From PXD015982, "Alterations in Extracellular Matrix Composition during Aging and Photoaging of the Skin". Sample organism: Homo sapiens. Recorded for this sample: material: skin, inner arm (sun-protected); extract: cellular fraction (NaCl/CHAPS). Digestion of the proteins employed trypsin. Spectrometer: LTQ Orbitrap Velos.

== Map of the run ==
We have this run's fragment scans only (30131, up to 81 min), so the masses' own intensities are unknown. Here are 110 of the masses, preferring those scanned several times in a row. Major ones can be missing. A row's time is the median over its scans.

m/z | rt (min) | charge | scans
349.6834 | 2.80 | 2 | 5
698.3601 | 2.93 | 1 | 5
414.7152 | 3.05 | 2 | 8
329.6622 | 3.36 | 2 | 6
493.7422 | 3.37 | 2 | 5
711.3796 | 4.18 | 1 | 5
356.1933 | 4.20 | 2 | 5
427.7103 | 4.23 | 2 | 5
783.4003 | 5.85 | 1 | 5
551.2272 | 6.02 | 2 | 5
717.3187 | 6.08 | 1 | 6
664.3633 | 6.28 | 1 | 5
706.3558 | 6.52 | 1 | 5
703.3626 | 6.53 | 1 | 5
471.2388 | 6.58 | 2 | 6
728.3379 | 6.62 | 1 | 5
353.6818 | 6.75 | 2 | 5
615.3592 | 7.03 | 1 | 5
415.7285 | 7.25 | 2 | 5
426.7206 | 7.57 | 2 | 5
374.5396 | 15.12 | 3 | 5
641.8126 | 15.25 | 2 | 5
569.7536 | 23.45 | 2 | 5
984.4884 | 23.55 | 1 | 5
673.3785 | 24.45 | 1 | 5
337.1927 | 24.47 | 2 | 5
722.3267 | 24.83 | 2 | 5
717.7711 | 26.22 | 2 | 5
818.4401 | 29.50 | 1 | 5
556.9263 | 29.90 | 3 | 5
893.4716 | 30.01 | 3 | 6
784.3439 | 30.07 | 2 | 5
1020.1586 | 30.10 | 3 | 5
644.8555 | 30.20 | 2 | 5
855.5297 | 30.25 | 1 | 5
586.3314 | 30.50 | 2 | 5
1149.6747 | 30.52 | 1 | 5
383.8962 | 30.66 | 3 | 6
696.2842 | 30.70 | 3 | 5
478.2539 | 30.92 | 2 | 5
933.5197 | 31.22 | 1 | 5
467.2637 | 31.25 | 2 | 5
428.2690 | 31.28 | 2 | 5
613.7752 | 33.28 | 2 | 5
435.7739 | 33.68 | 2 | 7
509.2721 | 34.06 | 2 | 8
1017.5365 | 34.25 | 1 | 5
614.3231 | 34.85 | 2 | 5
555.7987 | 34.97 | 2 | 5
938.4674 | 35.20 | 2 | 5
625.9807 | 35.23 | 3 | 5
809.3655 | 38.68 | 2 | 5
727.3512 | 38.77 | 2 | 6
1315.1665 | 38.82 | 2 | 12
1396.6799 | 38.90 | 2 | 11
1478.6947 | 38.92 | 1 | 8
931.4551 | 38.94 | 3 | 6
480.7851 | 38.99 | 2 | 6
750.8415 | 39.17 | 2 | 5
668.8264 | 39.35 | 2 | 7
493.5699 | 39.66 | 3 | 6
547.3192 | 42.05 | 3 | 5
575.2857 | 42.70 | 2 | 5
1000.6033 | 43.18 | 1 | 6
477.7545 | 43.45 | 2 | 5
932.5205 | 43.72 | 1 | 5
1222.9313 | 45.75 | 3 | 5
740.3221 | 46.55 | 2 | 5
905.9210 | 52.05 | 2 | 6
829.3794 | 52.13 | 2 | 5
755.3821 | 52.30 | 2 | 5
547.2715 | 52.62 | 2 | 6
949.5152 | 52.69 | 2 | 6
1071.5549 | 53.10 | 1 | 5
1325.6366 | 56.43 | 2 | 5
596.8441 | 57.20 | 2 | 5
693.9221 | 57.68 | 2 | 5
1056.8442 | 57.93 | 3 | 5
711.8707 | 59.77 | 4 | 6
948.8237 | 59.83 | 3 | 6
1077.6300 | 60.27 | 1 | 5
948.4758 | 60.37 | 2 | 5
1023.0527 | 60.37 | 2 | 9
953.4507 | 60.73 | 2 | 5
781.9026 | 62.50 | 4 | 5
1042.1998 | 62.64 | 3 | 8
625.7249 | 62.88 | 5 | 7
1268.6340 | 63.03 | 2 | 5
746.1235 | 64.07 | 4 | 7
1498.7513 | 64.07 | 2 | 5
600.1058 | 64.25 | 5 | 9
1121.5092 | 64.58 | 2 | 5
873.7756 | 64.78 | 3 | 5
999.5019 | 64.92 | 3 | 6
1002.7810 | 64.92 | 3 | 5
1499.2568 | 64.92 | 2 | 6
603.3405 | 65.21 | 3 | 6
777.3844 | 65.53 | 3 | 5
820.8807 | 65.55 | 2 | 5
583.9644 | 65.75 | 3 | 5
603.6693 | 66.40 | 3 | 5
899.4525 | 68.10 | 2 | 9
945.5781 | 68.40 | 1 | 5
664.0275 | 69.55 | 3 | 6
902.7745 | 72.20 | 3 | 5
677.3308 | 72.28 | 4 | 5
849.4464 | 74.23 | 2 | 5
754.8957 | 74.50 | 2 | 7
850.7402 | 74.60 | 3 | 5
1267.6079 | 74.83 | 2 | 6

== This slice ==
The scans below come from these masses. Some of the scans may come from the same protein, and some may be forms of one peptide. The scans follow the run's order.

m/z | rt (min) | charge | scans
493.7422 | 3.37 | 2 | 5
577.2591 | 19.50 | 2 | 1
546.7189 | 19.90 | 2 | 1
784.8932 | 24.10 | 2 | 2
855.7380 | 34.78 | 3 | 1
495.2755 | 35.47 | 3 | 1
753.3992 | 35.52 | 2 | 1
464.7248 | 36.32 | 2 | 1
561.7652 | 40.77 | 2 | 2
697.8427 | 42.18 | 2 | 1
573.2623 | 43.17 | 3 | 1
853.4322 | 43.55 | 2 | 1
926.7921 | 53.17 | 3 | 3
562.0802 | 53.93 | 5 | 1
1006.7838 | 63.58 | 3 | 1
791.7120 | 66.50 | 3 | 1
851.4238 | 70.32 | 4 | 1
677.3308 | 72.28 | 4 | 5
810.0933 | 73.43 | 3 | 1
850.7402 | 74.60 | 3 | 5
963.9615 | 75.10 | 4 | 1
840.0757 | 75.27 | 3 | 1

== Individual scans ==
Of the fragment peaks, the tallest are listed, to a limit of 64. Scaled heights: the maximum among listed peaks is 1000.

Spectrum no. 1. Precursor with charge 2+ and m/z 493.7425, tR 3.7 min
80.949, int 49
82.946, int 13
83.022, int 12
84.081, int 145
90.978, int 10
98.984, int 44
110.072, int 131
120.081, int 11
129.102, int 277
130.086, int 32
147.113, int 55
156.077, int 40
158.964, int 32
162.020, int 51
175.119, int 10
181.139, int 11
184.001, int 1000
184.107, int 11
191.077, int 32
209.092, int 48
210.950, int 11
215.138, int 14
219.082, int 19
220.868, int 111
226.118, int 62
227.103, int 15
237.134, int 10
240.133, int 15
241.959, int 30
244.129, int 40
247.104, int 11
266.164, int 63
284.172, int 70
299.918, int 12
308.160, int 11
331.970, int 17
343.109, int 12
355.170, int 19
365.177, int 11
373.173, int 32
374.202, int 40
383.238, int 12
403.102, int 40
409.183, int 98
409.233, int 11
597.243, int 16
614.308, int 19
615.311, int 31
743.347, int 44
Annotated peaks:
y1 +K	147.113
y2 +H	284.172
y3 +V	383.238
y5 +AC(cam)	614.308
y6 +E	743.347
b2 +DK	244.129
b3 +E	373.173
y1-18	129.102
y1-17	130.086
b2-18	226.118
b2-17	227.103
imm. K-17	84.081
imm. H	110.072
Proposed sequence: DKEAC(cam)VHK [99%]
From: Serotransferrin (TF, P02787)

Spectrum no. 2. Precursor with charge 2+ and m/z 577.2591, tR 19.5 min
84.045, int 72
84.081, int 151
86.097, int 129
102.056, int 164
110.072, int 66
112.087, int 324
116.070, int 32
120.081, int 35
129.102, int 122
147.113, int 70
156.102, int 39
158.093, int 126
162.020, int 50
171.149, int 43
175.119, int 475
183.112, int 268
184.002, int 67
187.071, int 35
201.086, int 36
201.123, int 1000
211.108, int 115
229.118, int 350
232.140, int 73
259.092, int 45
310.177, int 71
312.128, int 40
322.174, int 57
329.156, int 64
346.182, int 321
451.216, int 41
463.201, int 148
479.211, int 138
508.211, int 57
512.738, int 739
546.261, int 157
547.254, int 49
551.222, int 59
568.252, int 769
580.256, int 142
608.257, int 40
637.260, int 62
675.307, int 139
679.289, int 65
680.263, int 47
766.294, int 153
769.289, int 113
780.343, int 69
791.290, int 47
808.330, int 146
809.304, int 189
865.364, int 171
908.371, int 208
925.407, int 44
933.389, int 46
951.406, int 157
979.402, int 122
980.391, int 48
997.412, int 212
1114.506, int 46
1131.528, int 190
Annotated peaks:
y1 +R	175.119
y2 +G	232.140
y3 +N	346.182
y5 +AE	546.261
y6 +E	675.307
y8 +VE(na)	925.407
y8^2	463.201
y9^2 +V	512.738
b2 +EV	229.118
b4 +VE(na)	479.211
b5 +E	608.257
b6 +A	679.289
b7 +E	808.330
b9 +NG	979.402
y1-17	158.093
y3-17	329.156
y7-17	809.304
y8-17	908.371
b2-18	211.108
b3-18	310.177
a1	102.056
a2	201.123
a4	451.216
a5	580.256
a7	780.343
a9	951.406
precursor-18^2	568.252
internal EA	201.086
imm. E-18	84.045
imm. R-17	112.087
Proposed sequence: EVVEEAENGR, carrying a sodium ion in place of a proton (+21.982 Da) at an undetermined site [90%]
From: Prothymosin alpha (PTMA, P06454)

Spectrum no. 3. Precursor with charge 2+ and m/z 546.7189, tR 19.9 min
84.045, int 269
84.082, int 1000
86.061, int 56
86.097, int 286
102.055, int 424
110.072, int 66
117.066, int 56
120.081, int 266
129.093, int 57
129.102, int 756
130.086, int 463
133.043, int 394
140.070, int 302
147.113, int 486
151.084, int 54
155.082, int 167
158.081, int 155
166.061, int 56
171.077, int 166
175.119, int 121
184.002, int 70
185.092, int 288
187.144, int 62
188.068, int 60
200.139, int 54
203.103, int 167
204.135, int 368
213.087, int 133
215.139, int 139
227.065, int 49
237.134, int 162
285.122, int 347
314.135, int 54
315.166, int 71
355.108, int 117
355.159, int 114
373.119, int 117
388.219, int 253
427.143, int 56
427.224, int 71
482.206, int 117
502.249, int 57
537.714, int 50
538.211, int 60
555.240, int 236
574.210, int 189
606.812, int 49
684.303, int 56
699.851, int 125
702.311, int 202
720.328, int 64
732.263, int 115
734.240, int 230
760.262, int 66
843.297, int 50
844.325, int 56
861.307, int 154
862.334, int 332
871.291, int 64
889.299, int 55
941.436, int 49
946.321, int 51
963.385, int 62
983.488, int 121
Annotated peaks:
y1 +K	147.113
y2 +G	204.135
y3 +E(na)	355.159
y5 +AE	555.240
y6 +F	702.311
y7 +C(cam)	862.334
y8 +T	963.385
b7	889.299
b8 +G	946.321
y1-18	129.102
y1-17	130.086
y6-18	684.303
y7-18	844.325
b2-18	213.087
b3-18	373.119
b7-18	871.291
a1	102.055
a2	203.103
a7	861.307
precursor-18^2	537.714
precursor-17^2	538.211
imm. E-18	84.045
imm. K-17	84.082
imm. F	120.081
imm. C(cam)	133.043
Proposed sequence: ETC(cam)FAEEGK with a sodium ion in place of a proton (+21.982 Da); the site is not settled [90%]
From: Albumin (ALB, P02768)

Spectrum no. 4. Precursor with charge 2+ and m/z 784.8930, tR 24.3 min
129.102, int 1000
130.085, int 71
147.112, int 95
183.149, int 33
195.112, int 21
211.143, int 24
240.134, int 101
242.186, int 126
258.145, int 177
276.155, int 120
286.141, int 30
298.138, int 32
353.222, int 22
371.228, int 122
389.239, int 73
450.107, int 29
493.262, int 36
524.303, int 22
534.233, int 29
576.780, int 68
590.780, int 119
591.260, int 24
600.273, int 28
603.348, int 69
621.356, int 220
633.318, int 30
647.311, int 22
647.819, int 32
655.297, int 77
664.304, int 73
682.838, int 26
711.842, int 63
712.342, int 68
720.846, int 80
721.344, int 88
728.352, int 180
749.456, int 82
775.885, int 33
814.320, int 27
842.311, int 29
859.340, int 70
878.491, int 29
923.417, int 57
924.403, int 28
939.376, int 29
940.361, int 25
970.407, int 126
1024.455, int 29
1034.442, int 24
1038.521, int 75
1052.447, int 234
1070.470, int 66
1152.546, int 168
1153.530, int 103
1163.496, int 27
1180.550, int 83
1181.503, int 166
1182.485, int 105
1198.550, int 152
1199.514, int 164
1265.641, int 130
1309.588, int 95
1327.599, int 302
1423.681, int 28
Annotated peaks: no ion series assigned
Proposed sequence: no confident match

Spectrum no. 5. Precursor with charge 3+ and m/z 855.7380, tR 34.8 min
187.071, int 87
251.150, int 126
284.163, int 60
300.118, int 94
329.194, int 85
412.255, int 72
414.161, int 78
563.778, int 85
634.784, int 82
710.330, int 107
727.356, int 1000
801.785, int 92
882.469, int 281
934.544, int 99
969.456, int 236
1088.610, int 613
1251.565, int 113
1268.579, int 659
Annotated peaks:
y3 +GPR	329.194
y7	727.356
y10 +NGA	969.456
y13 +P(ox)GE	1268.579
y13^2	634.784
b2 +GE	187.071
y7-17	710.330
internal P(ox)GL	284.163
internal P(ox)GE	300.118
internal P(ox)GLK	412.255
internal P(ox)GEN	414.161
Proposed sequence: GETGAP(ox)GLKGENGLP(ox)GENGAP(ox)GPMGPR [30%]
From: Collagen alpha-1(III) chain (COL3A1, P02461), if the peptide is right

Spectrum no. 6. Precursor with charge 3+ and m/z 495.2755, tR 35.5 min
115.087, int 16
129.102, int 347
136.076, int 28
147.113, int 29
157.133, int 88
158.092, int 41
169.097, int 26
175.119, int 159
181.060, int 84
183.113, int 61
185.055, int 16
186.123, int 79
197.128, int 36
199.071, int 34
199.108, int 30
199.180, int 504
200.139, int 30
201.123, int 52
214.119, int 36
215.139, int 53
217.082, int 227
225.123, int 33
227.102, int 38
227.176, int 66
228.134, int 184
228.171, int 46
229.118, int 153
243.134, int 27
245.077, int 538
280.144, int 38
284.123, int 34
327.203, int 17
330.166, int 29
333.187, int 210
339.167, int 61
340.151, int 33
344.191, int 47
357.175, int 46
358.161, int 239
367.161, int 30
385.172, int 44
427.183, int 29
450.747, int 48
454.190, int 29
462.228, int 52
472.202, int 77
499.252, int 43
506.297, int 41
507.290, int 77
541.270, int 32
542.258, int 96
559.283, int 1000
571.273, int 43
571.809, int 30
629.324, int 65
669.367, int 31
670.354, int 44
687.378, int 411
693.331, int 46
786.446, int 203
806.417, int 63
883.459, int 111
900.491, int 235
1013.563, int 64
Annotated peaks:
y1 +R	175.119
y3 +GT	333.187
y4 +E	462.228
y5 +P	559.283
y5^2	280.144
y6 +K	687.378
y6^2	344.191
y7 +V	786.446
y8 +N	900.491
y8^2	450.747
y9 +L	1013.563
y9^2	507.290
y10^2 +E	571.809
y11^2 +D	629.324
b2 +II	227.176
y1-17	158.092
y5-18	541.270
y5-17	542.258
y6-18	669.367
y6-17	670.354
y8-17	883.459
a2	199.180
internal NV-28	186.123
internal PE-28	199.108
internal LN-28	200.139
internal ID-28	201.123
internal NV	214.119
internal EL-28	215.139
internal DE-28	217.082
internal EL-18	225.123
internal PE	227.102
internal LN	228.134
internal VK	228.171
internal ID	229.118
internal EL	243.134
internal DE	245.077
internal PEG	284.123
internal LNV	327.203
internal ELN-18	339.167
internal IDE-18	340.151
internal ELN	357.175
internal IDE	358.161
internal PEGT	385.172
internal DELN	472.202
Proposed sequence: IIDELNVKPEGTR [99%]
From: Collagen alpha-3(VI) chain (COL6A3, P12111)

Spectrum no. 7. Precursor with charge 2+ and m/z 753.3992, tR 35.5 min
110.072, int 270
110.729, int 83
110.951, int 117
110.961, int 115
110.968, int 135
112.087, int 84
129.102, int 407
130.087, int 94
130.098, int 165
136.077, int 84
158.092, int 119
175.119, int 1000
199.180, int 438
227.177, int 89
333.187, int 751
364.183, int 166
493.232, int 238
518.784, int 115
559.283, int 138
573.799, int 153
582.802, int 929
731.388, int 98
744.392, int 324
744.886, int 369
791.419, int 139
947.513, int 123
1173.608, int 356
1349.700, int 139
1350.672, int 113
Relative to scan 6, this peptide measures about 21.98 Da heavier. Shared peaks include scan 6's b2, y1, y3 and y5.
Annotated peaks:
y1 +R	175.119
y3 +GT	333.187
y5 +PE	559.283
b2 +II	227.177
b3 +D(na)	364.183
b4 +E	493.232
b8	947.513
b10 +PE	1173.608
y1-17	158.092
a2	199.180
precursor-18^2	744.392
precursor-17^2	744.886
imm. R-17	112.087
Proposed sequence: IIDELNVKPEGTR, carrying a sodium ion in place of a proton (+21.982 Da) at an undetermined site [90%]
From: Collagen alpha-3(VI) chain (COL6A3, P12111)

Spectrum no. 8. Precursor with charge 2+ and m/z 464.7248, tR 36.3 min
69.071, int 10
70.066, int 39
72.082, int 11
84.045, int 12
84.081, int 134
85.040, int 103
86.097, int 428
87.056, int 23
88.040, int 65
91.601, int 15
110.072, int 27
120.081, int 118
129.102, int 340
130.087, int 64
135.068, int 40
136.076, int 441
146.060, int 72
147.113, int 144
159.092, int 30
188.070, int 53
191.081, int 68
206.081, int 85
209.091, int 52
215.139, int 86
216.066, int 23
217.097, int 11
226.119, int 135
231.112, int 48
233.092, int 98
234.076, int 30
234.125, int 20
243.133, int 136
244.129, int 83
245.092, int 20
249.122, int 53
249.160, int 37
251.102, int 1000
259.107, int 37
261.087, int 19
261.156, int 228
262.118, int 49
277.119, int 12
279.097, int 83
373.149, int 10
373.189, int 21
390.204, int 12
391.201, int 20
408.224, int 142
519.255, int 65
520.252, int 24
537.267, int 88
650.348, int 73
Annotated peaks:
y1 +K	147.113
y2 +N	261.156
y3 +F	408.224
y4 +E	537.267
y5 +I	650.348
b2 +DY	279.097
y1-18	129.102
y1-17	130.087
y2-17	244.129
y3-17	391.201
y4-18	519.255
b2-18	261.087
a1	88.040
a2	251.102
internal IE-28	215.139
internal FN-28	234.125
internal IE	243.133
internal EF-28	249.122
internal EF-18	259.107
internal FN	262.118
internal EF	277.119
internal IEF	390.204
imm. E-18	84.045
imm. K-17	84.081
imm. L/I	86.097
imm. N	87.056
imm. F	120.081
imm. Y	136.076
Proposed sequence: DYIEFNK [99%]
From: Zinc-alpha-2-glycoprotein (AZGP1, P25311)

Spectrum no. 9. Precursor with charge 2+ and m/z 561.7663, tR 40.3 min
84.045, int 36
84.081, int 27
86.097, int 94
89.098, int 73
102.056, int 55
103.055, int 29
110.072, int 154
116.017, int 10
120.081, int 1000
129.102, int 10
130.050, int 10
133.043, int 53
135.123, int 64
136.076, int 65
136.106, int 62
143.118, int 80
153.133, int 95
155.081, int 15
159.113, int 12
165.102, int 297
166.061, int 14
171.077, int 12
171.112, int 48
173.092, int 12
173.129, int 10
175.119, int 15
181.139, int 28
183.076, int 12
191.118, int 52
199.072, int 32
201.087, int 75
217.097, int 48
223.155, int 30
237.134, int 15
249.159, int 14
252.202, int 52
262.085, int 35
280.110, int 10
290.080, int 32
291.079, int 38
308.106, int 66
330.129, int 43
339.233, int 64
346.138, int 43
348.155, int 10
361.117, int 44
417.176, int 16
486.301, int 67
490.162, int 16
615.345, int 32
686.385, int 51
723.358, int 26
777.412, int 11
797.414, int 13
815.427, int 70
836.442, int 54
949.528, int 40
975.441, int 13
Annotated peaks:
y1 +K(+6)	153.133
y2 +V	252.202
y3 +S	339.233
y4 +F	486.301
y5 +E	615.345
y6 +A	686.385
y7 +E	815.427
b2 +FC(cam)	308.106
y1-18	135.123
y1-17	136.106
y7-18	797.414
a2	280.110
internal EA-28	173.092
internal EA-18	183.076
internal EA	201.087
internal C(cam)E-28	262.085
internal C(cam)E	290.080
internal EAE	330.129
internal AEF	348.155
internal C(cam)EA	361.117
internal C(cam)EAE	490.162
imm. E-18	84.045
imm. E	102.056
imm. F	120.081
imm. C(cam)	133.043
Proposed sequence: FC(cam)EAEFSVK(+6) [99%]
From: Extracellular matrix protein 1 (ECM1, Q16610)

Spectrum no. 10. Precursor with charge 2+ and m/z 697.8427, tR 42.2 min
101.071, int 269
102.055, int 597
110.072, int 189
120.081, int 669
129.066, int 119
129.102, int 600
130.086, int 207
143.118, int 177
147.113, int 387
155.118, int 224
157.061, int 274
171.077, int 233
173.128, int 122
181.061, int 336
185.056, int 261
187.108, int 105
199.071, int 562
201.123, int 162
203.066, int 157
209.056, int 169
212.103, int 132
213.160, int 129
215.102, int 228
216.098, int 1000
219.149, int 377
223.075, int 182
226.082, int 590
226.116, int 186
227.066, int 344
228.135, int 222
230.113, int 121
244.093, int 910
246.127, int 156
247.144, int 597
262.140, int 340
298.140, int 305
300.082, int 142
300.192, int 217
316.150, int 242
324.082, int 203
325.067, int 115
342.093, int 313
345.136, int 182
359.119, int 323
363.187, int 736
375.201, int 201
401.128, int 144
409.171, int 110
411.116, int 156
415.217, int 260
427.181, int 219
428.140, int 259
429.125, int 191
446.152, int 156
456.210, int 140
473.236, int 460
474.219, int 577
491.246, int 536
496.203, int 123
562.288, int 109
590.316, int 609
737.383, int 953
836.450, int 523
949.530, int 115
Annotated peaks:
y1 +K	147.113
y2 +D	262.140
y3 +T	363.187
y4 +Q	491.246
y5 +V	590.316
y6 +F	737.383
y7 +V	836.450
y8 +L	949.530
b2 +NE	244.093
b3 +D	359.119
b4 +S	446.152
y1-18	129.102
y1-17	130.086
y4-18	473.236
y4-17	474.219
b2-18	226.082
b2-17	227.066
b3-17	342.093
b4-18	428.140
b4-17	429.125
a2	216.098
internal SL-28	173.128
internal DS-18	185.056
internal SL	201.123
internal DS	203.066
internal QT-18	212.103
internal LV	213.160
internal VF-28	219.149
internal VQ	228.135
internal QT	230.113
internal VF	247.144
internal DSL-18	298.140
internal SLV	300.192
internal DSL	316.150
internal FVQ	375.201
internal DSLV	415.217
imm. Q	101.071
imm. E	102.055
imm. F	120.081
Proposed sequence: NEDSLVFVQTDK [99%]
From: Alpha-2-macroglobulin (A2M, P01023)

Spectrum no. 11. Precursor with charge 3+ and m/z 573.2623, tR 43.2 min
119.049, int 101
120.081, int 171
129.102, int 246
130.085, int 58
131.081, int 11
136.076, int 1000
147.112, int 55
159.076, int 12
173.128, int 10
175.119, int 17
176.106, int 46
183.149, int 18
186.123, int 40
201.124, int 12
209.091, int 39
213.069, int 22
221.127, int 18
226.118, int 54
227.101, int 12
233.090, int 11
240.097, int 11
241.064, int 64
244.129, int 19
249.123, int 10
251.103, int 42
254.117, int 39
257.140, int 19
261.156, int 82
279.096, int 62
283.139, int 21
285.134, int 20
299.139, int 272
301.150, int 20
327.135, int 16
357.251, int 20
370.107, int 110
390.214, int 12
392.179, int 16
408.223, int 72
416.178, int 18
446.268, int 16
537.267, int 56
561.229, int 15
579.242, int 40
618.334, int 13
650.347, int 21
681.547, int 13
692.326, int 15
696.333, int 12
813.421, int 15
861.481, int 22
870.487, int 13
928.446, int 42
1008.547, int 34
Relative to scan 8, this peptide measures about 789.33 Da heavier. Recurring here: scan 8's y1, y2, y3, y4 and y5.
Annotated peaks:
y1 +K	147.112
y2 +N	261.156
y2^2	131.081
y3 +F	408.223
y4 +E	537.267
y5 +I	650.347
y6 +Y	813.421
y7 +D	928.446
y11^2	696.333
b2 +YY	327.135
y1-18	129.102
y1-17	130.085
y2-17	244.129
y3-18	390.214
a2	299.139
internal GK	186.123
internal YD-28	251.103
internal YD	279.096
internal DGK	301.150
internal DYI	392.179
internal DGKD	416.178
imm. F	120.081
imm. Y	136.076
Proposed sequence: YYYDGKDYIEFNK [99%]
From: Zinc-alpha-2-glycoprotein (AZGP1, P25311)

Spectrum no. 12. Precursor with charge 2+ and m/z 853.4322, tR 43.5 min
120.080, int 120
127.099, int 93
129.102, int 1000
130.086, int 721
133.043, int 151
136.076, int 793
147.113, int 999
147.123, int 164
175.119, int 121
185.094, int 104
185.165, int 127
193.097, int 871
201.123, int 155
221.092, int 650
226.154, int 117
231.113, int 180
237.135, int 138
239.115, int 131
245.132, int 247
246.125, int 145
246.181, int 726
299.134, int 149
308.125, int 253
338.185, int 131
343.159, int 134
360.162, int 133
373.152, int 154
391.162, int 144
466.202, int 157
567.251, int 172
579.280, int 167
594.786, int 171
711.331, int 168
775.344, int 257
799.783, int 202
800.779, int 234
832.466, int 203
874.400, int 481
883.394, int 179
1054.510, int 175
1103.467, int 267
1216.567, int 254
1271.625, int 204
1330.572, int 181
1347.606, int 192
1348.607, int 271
Annotated peaks:
y1 +K	147.113
y2 +V	246.181
y7	832.466
b2 +GY	221.092
b3 +S	308.125
b7	775.344
b8 +V	874.400
b10 +ND	1103.467
b11 +L	1216.567
b12 +M	1347.606
y1-18	129.102
y1-17	130.086
b4-18	391.162
b12-17	1330.572
a2	193.097
internal HV	237.135
internal TH	239.115
internal LM	245.132
internal THV	338.185
internal DLM	360.162
imm. Y	136.076
b12 iso1	1348.607
Proposed sequence: GYSTQTHVNDLMLVK [99%]
From: Kallikrein-7 (KLK7, P49862)

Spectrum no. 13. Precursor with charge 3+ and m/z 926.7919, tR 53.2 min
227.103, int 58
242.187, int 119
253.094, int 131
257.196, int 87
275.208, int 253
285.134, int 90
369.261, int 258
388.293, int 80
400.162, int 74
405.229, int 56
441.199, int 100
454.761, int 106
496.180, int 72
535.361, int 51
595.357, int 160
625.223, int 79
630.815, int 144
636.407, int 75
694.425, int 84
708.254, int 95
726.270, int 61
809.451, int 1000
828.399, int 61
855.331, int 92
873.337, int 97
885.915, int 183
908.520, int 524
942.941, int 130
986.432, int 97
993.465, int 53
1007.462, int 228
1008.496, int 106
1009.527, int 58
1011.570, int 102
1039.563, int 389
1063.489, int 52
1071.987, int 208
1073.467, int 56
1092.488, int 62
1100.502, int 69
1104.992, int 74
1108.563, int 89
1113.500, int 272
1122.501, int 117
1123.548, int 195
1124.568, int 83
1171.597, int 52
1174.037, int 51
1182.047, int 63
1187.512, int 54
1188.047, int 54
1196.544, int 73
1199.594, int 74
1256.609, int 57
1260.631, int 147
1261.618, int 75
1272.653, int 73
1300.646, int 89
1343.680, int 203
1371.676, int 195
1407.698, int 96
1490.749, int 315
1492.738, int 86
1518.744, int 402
Annotated peaks:
y2 +KK	275.208
y3 +L	388.293
y4 +F	535.361
y5 +T	636.407
y10	1260.631
y10^2	630.815
y11 +F	1407.698
b3 +LVR	369.261
b5 +PE	595.357
b6 +V	694.425
b7 +D	809.451
b7^2	405.229
b8 +V	908.520
b8^2	454.761
b9 +M	1039.563
b10 +C(cam)	1199.594
b11 +T	1300.646
b12 +A	1371.676
b13 +F	1518.744
b14^2 +H	828.399
b15^2 +D	885.915
b16^2 +N	942.941
b17^2 +E	1007.462
b18^2 +E	1071.987
b19^2 +T	1122.501
y2-18	257.196
y20-18^2	1196.544
b19-18^2	1113.500
a9	1011.570
a10	1171.597
a11	1272.653
a12	1343.680
a13	1490.749
internal PE	227.103
internal LK	242.187
internal HD	253.094
internal FH	285.134
internal FHD	400.162
internal PEVD	441.199
internal HDNE	496.180
Proposed sequence: LVRPEVDVMC(cam)TAFHDNEETFLKK [99%]
From: Albumin (ALB, P02768)

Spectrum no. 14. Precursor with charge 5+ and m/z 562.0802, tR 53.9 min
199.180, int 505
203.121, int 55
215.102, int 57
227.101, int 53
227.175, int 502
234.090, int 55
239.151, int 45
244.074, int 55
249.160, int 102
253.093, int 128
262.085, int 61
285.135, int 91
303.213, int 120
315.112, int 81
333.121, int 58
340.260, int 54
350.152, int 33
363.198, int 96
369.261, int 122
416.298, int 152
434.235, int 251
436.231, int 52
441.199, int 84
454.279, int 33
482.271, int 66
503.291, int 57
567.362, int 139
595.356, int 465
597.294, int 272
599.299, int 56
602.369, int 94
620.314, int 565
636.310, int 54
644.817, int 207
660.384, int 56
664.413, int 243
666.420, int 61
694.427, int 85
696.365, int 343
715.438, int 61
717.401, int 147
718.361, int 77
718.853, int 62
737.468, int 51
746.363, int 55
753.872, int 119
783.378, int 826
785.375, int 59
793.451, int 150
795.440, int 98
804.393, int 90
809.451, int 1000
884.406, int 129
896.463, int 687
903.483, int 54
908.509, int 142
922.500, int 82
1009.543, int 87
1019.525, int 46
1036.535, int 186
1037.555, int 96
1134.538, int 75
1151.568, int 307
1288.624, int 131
Annotated peaks:
y5	664.413
y6 +E	793.451
y7 +E	922.500
y8 +N	1036.535
y9 +D	1151.568
y10 +H	1288.624
y10^2	644.817
y11^2 +F	718.361
y12^2 +A	753.872
y13^2 +T	804.393
y14^2 +C(cam)	884.406
b3 +LVR	369.261
b5 +PE	595.356
b6 +V	694.427
b7 +D	809.451
b8 +V	908.509
y8-17	1019.525
y9-17	1134.538
y10-17^2	636.310
a5	567.362
internal PEVD	441.199
internal VRPE	482.271
Proposed sequence: LVRPEVDVMC(cam)TAFHDNEET(fo)FLKK [50%] or LVRPEVDVMC(cam)TAFHDNEETFLK(fo)K [40%]
Localization is not certain.
From: Albumin (ALB, P02768)

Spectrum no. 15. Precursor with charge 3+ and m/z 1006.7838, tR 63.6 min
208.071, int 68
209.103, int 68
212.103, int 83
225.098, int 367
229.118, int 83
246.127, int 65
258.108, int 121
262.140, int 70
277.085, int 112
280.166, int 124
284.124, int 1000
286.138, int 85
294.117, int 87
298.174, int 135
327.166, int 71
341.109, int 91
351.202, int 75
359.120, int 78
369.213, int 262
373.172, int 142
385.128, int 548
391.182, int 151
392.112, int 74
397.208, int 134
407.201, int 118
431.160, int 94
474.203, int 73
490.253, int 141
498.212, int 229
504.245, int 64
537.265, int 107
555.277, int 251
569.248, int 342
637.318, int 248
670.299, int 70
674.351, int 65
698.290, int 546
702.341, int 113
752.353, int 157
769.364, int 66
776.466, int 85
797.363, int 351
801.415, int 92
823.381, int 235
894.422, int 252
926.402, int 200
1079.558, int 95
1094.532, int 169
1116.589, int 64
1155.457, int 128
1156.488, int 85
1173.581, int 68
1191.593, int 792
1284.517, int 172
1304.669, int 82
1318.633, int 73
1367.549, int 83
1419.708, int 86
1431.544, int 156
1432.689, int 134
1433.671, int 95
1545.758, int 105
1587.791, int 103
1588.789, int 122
Annotated peaks:
y2 +S(fo)K	262.140
y3 +E	391.182
y4 +V	490.253
y5 +F	637.318
y6 +D	752.353
y7 +A	823.381
y8 +A	894.422
y10 +SL	1094.532
y11 +P	1191.593
y12 +L	1304.669
y13 +D	1419.708
y15 +PA	1587.791
b2 +SH	225.098
b3 +C(cam)	385.128
b4 +I	498.212
b5 +A	569.248
b6 +E	698.290
b7 +V	797.363
b8 +E	926.402
b10 +ND	1155.457
b11 +E	1284.517
b12 +M(ox)	1431.544
y3-18	373.172
y11-18	1173.581
b12-64	1367.549
a6	670.299
a7	769.364
internal EV	229.118
internal AAD	258.108
internal EM(ox)	277.085
internal LPS-18	280.166
internal PAD	284.124
internal LPS	298.174
internal END-18	341.109
internal END	359.120
internal PSLA	369.213
internal DEM(ox)	392.112
internal PADL	397.208
internal M(ox)PAD	431.160
internal C(cam)IAE	474.203
internal PSLAAD	555.277
y15 iso1	1588.789
Proposed sequence: SHC(cam)IAEVENDEM(ox)PADLPSLAADFVES(fo)K [90%]
From: Albumin (ALB, P02768)

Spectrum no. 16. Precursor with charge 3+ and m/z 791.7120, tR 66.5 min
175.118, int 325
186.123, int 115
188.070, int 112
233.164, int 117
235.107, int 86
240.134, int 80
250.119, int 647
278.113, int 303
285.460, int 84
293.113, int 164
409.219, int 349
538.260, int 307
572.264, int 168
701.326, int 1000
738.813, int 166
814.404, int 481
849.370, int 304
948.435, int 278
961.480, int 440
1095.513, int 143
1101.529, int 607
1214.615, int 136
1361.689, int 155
Annotated peaks:
y1 +R	175.118
y3 +YA	409.219
y4 +E	538.260
y5 +Y	701.326
y6 +L	814.404
y7 +F	961.480
b2 +NY	278.113
b7	849.370
b8 +V	948.435
b9 +F	1095.513
y9-64	1101.529
y10-64	1214.615
y11-64	1361.689
a2	250.119
internal YA	235.107
internal YE	293.113
Proposed sequence: NYAEAK(cam)DVFLGM(ox)FLYEYAR [70%]
From: Albumin (ALB, P02768), if the peptide is right

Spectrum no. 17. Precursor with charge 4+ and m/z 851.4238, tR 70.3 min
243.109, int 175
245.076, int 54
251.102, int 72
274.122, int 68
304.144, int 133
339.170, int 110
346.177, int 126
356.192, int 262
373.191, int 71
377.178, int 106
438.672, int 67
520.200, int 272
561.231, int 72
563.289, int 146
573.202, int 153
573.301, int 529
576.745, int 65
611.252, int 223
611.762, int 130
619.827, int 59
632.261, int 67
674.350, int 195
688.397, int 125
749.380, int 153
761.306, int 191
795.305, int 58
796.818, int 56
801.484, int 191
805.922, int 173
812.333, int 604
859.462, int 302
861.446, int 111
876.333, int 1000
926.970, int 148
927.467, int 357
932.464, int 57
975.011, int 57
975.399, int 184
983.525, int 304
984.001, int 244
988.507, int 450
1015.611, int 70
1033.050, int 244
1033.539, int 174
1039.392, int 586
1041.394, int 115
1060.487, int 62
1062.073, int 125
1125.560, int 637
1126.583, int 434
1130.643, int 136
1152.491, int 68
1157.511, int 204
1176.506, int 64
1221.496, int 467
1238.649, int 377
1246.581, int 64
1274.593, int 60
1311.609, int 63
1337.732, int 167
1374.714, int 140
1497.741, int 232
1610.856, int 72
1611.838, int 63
Annotated peaks:
y3 +SDR	377.178
y5 +PV	573.301
y6 +T	674.350
y7 +K(cam)	859.462
y8 +E	988.507
y9 +H	1125.560
y9^2	563.289
y10 +L	1238.649
y10^2	619.827
y11 +V	1337.732
y12 +C(cam)	1497.741
y12^2	749.380
y13 +L	1610.856
y13^2	805.922
y15^2 +NQ	926.970
y16^2 +L	983.525
y17^2 +V	1033.050
b2 +RM(ox)	304.144
b4 +PC(cam)	561.231
b5 +A	632.261
b6 +E	761.306
b7 +D	876.333
b7^2	438.672
b8 +Y	1039.392
b8^2	520.200
b9 +L	1152.491
b9^2	576.745
y14-17^2	861.446
y16-17^2	975.011
b7-64	812.333
b8-64	975.399
b10-18	1221.496
b10-18^2	611.252
b11-64	1274.593
internal NQ	243.109
internal ED	245.076
internal LC(cam)	274.122
internal LNQ	356.192
internal LC(cam)V	373.191
internal PC(cam)AED	573.202
Proposed sequence: RM(ox)PC(cam)AEDYLSVVLNQLC(cam)VLHEK(cam)TPVSDR [85%]
From: Albumin (ALB, P02768)

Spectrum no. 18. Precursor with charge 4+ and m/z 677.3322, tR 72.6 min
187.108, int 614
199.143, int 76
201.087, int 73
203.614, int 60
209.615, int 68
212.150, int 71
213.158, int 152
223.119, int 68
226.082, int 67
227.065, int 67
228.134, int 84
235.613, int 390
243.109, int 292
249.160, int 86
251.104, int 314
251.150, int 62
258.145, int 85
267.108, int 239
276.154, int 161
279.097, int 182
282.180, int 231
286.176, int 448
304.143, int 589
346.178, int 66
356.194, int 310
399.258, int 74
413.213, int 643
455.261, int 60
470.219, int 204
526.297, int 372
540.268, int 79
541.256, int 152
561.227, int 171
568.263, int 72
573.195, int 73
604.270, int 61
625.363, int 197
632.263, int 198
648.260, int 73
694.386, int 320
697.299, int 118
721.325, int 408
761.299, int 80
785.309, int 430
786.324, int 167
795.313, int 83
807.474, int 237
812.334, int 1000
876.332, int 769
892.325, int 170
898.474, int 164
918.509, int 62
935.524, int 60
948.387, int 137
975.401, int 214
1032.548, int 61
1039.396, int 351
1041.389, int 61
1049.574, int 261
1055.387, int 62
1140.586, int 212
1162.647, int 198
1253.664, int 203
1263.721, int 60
Annotated peaks: no ion series assigned
Proposed sequence: not identified

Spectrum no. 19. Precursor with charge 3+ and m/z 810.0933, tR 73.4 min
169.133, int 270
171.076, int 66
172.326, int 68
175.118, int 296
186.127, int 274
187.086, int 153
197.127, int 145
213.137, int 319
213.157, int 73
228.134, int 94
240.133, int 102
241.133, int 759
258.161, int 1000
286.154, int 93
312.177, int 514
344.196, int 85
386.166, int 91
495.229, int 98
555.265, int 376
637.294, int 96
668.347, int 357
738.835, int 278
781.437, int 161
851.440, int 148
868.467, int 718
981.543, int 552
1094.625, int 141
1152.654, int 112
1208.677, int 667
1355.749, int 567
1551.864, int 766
Annotated peaks:
y1 +R	175.118
y2 +H	312.177
y4 +NE	555.265
y5 +I	668.347
y6 +L	781.437
y7 +S	868.467
y8 +L	981.543
y9 +I	1094.625
y11 +GG	1208.677
y12 +F	1355.749
y14 +PV	1551.864
b2 +WV	286.154
y7-17	851.440
a2	258.161
internal PV-28	169.133
internal PV	197.127
internal IN	228.134
internal PVF	344.196
Proposed sequence: WVSGTSASTPVFGGILSLINEHR [99%]
From: Tripeptidyl-peptidase 1 (TPP1, O14773)

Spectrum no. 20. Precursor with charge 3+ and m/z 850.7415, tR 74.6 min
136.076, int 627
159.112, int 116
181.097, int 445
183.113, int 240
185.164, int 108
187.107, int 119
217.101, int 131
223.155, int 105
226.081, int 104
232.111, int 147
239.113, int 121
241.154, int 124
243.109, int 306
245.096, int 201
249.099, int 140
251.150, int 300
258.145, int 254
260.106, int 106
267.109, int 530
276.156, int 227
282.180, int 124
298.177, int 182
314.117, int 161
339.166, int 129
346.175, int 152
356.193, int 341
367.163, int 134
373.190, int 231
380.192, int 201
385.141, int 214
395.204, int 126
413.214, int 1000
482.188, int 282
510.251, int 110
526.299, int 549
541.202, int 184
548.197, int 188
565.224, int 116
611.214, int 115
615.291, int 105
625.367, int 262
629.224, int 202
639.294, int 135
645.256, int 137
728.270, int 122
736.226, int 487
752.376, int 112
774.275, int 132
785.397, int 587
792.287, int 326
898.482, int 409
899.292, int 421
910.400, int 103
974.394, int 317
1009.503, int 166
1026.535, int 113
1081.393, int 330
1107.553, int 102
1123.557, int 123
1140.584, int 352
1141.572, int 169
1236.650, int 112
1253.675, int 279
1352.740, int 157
Annotated peaks:
y2 +EK	276.156
y3 +H	413.214
y4 +L	526.299
y5 +V	625.367
y6 +C(cam)	785.397
y7 +L	898.482
y8 +Q	1026.535
y9 +N	1140.584
y10 +L	1253.675
y11 +V	1352.740
b6	736.226
b7 +Y	899.292
y2-18	258.145
y3-18	395.204
y9-17	1123.557
y10-17	1236.650
b9-18	1081.393
internal SV-28	159.112
internal SV	187.107
internal LH-28	223.155
internal C(cam)V-28	232.111
internal HE-28	239.113
internal NQ	243.109
internal HE-18	249.099
internal LH	251.150
internal C(cam)V	260.106
internal HE	267.109
internal LNQ	356.193
internal LC(cam)V	373.190
internal LHE	380.192
internal C(cam)VLH	510.251
imm. Y	136.076
Proposed sequence: M(ox)P(ox)C(cam)AEDYLSVVLNQLC(cam)VLHEK [35%]
From: Albumin (ALB, P02768), if the peptide is right

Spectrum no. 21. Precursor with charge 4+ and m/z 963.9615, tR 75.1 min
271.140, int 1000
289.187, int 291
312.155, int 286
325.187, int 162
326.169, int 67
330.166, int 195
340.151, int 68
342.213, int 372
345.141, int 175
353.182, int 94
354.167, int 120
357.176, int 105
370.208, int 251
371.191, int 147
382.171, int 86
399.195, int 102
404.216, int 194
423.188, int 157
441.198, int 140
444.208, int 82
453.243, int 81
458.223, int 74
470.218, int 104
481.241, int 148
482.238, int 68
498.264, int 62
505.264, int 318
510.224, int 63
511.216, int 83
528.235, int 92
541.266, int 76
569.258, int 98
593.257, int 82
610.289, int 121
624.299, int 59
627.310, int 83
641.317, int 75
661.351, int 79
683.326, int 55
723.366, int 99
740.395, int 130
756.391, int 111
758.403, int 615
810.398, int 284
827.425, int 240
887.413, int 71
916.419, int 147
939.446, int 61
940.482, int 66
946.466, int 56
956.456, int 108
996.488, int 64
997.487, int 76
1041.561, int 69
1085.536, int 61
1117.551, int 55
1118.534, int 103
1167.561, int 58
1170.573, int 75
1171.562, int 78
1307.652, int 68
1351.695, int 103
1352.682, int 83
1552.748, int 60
Annotated peaks:
y3 +AAK	289.187
y4 +D	404.216
y5 +T	505.264
y7 +GV	661.351
y8 +P	758.403
b3 +VGN	271.140
b4 +V	370.208
b5 +Q	498.264
b6 +E	627.310
b7 +L	740.395
b8 +S	827.425
y8-17^2	371.191
b4-17	353.182
b5-17	481.241
b6-17	610.289
b7-17	723.366
b8-17	810.398
b9-17	939.446
a4	342.213
internal ELS-18	312.155
internal ELS	330.166
internal SEQ	345.141
internal VQE	357.176
internal SEQV	444.208
internal QELS	458.223
Proposed sequence: VGNVQELSELSEQVLETLHDAM(diox)HETLC(cam)PGVTDAAK [30%]
From: Collagen alpha-3(VI) chain (COL6A3, P12111), if the peptide is right

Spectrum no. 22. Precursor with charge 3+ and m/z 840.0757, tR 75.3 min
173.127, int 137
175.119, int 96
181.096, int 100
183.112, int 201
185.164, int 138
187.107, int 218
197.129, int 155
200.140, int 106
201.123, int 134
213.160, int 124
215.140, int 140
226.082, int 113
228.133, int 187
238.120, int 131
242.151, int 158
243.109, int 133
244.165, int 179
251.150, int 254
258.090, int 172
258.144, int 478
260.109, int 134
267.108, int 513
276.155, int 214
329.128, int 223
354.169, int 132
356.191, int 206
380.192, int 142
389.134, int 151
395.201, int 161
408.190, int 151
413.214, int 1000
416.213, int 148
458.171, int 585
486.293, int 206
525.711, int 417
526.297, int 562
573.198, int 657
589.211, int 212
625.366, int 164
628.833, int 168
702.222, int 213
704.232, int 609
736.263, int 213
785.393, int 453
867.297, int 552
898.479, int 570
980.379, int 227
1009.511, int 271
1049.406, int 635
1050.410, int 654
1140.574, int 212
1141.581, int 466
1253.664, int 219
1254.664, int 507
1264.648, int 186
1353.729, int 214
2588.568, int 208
Annotated peaks:
y2 +EK	276.155
y3 +H	413.214
y4 +L	526.297
y5 +V	625.366
y6 +C(cam)	785.393
y7 +L	898.479
y9 +NQ	1140.574
y10 +L	1253.664
b3 +MPC(cam)	389.134
b5 +AE	589.211
b6 +D	704.232
b7 +Y	867.297
b8 +L	980.379
y2-18	258.144
y3-18	395.201
y8-17	1009.511
b9-18	1049.406
internal LS-28	173.127
internal LS-18	183.112
internal VL-28	185.164
internal SV	187.107
internal LN-28	200.140
internal LS	201.123
internal VL	213.160
internal LN	228.133
internal QL	242.151
internal NQ	243.109
internal LH	251.150
internal PC(cam)	258.090
internal HE	267.108
internal PC(cam)A	329.128
internal LNQ	356.191
internal LHE	380.192
internal PC(cam)AE	458.171
internal PC(cam)AED	573.198
internal PC(cam)AEDY	736.263
b9-18 iso1	1050.410
Proposed sequence: MPC(cam)AEDYLSVVLNQLC(cam)VLHEK [98%]
From: Albumin (ALB, P02768)

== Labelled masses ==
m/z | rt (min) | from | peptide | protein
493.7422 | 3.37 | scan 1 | DKEAC(cam)VHK | TF
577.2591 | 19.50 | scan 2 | EVVEEAENGR + a sodium ion in place of a proton (+21.982 Da) (site open) | PTMA
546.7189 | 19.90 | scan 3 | ETC(cam)FAEEGK with a sodium ion in place of a proton (+21.982 Da); the site is not settled | ALB
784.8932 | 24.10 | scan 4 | unlabelled | -
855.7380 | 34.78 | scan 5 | GETGAP(ox)GLKGENGLP(ox)GENGAP(ox)GPMGPR (only a guess) | COL3A1, if the peptide is right
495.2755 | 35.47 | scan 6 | IIDELNVKPEGTR | COL6A3
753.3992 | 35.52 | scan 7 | IIDELNVKPEGTR and a sodium ion in place of a proton (+21.982 Da), position not fixed by the fragments | COL6A3
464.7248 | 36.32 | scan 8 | DYIEFNK | AZGP1
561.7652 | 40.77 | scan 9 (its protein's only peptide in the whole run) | FC(cam)EAEFSVK(+6) | ECM1 (rests on one peptide)
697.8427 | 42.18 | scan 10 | NEDSLVFVQTDK | A2M
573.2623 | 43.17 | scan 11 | YYYDGKDYIEFNK | AZGP1
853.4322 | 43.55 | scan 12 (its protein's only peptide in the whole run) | GYSTQTHVNDLMLVK | KLK7 (rests on one peptide)
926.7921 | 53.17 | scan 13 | LVRPEVDVMC(cam)TAFHDNEETFLKK | ALB
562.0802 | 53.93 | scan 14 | LVRPEVDVMC(cam)TAFHDNEET(fo)FLKK (site uncertain) | ALB
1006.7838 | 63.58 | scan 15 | SHC(cam)IAEVENDEM(ox)PADLPSLAADFVES(fo)K | ALB
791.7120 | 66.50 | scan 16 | NYAEAK(cam)DVFLGM(ox)FLYEYAR (uncertain) | ALB, if the peptide is right
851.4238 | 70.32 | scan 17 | RM(ox)PC(cam)AEDYLSVVLNQLC(cam)VLHEK(cam)TPVSDR | ALB
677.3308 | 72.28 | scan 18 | unlabelled | -
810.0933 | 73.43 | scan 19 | WVSGTSASTPVFGGILSLINEHR | TPP1
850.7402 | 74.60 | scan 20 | M(ox)P(ox)C(cam)AEDYLSVVLNQLC(cam)VLHEK (only a guess) | ALB, if the peptide is right
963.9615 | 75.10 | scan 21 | VGNVQELSELSEQVLETLHDAM(diox)HETLC(cam)PGVTDAAK (only a guess) | COL6A3, if the peptide is right
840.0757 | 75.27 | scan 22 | MPC(cam)AEDYLSVVLNQLC(cam)VLHEK | ALB

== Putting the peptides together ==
- Scans 3, 13, 14, 15, 17 and 22: 5 peptides of Albumin (ALB, P02768). These scans cover residues 139-161, 311-337, 469-496 and 589-597 of its 609 residues. Scans 16 and 20 may belong here too.
- Scans 8 and 11: 2 peptides of Zinc-alpha-2-glycoprotein (AZGP1, P25311). These scans cover residues 137-149 of its 298 residues.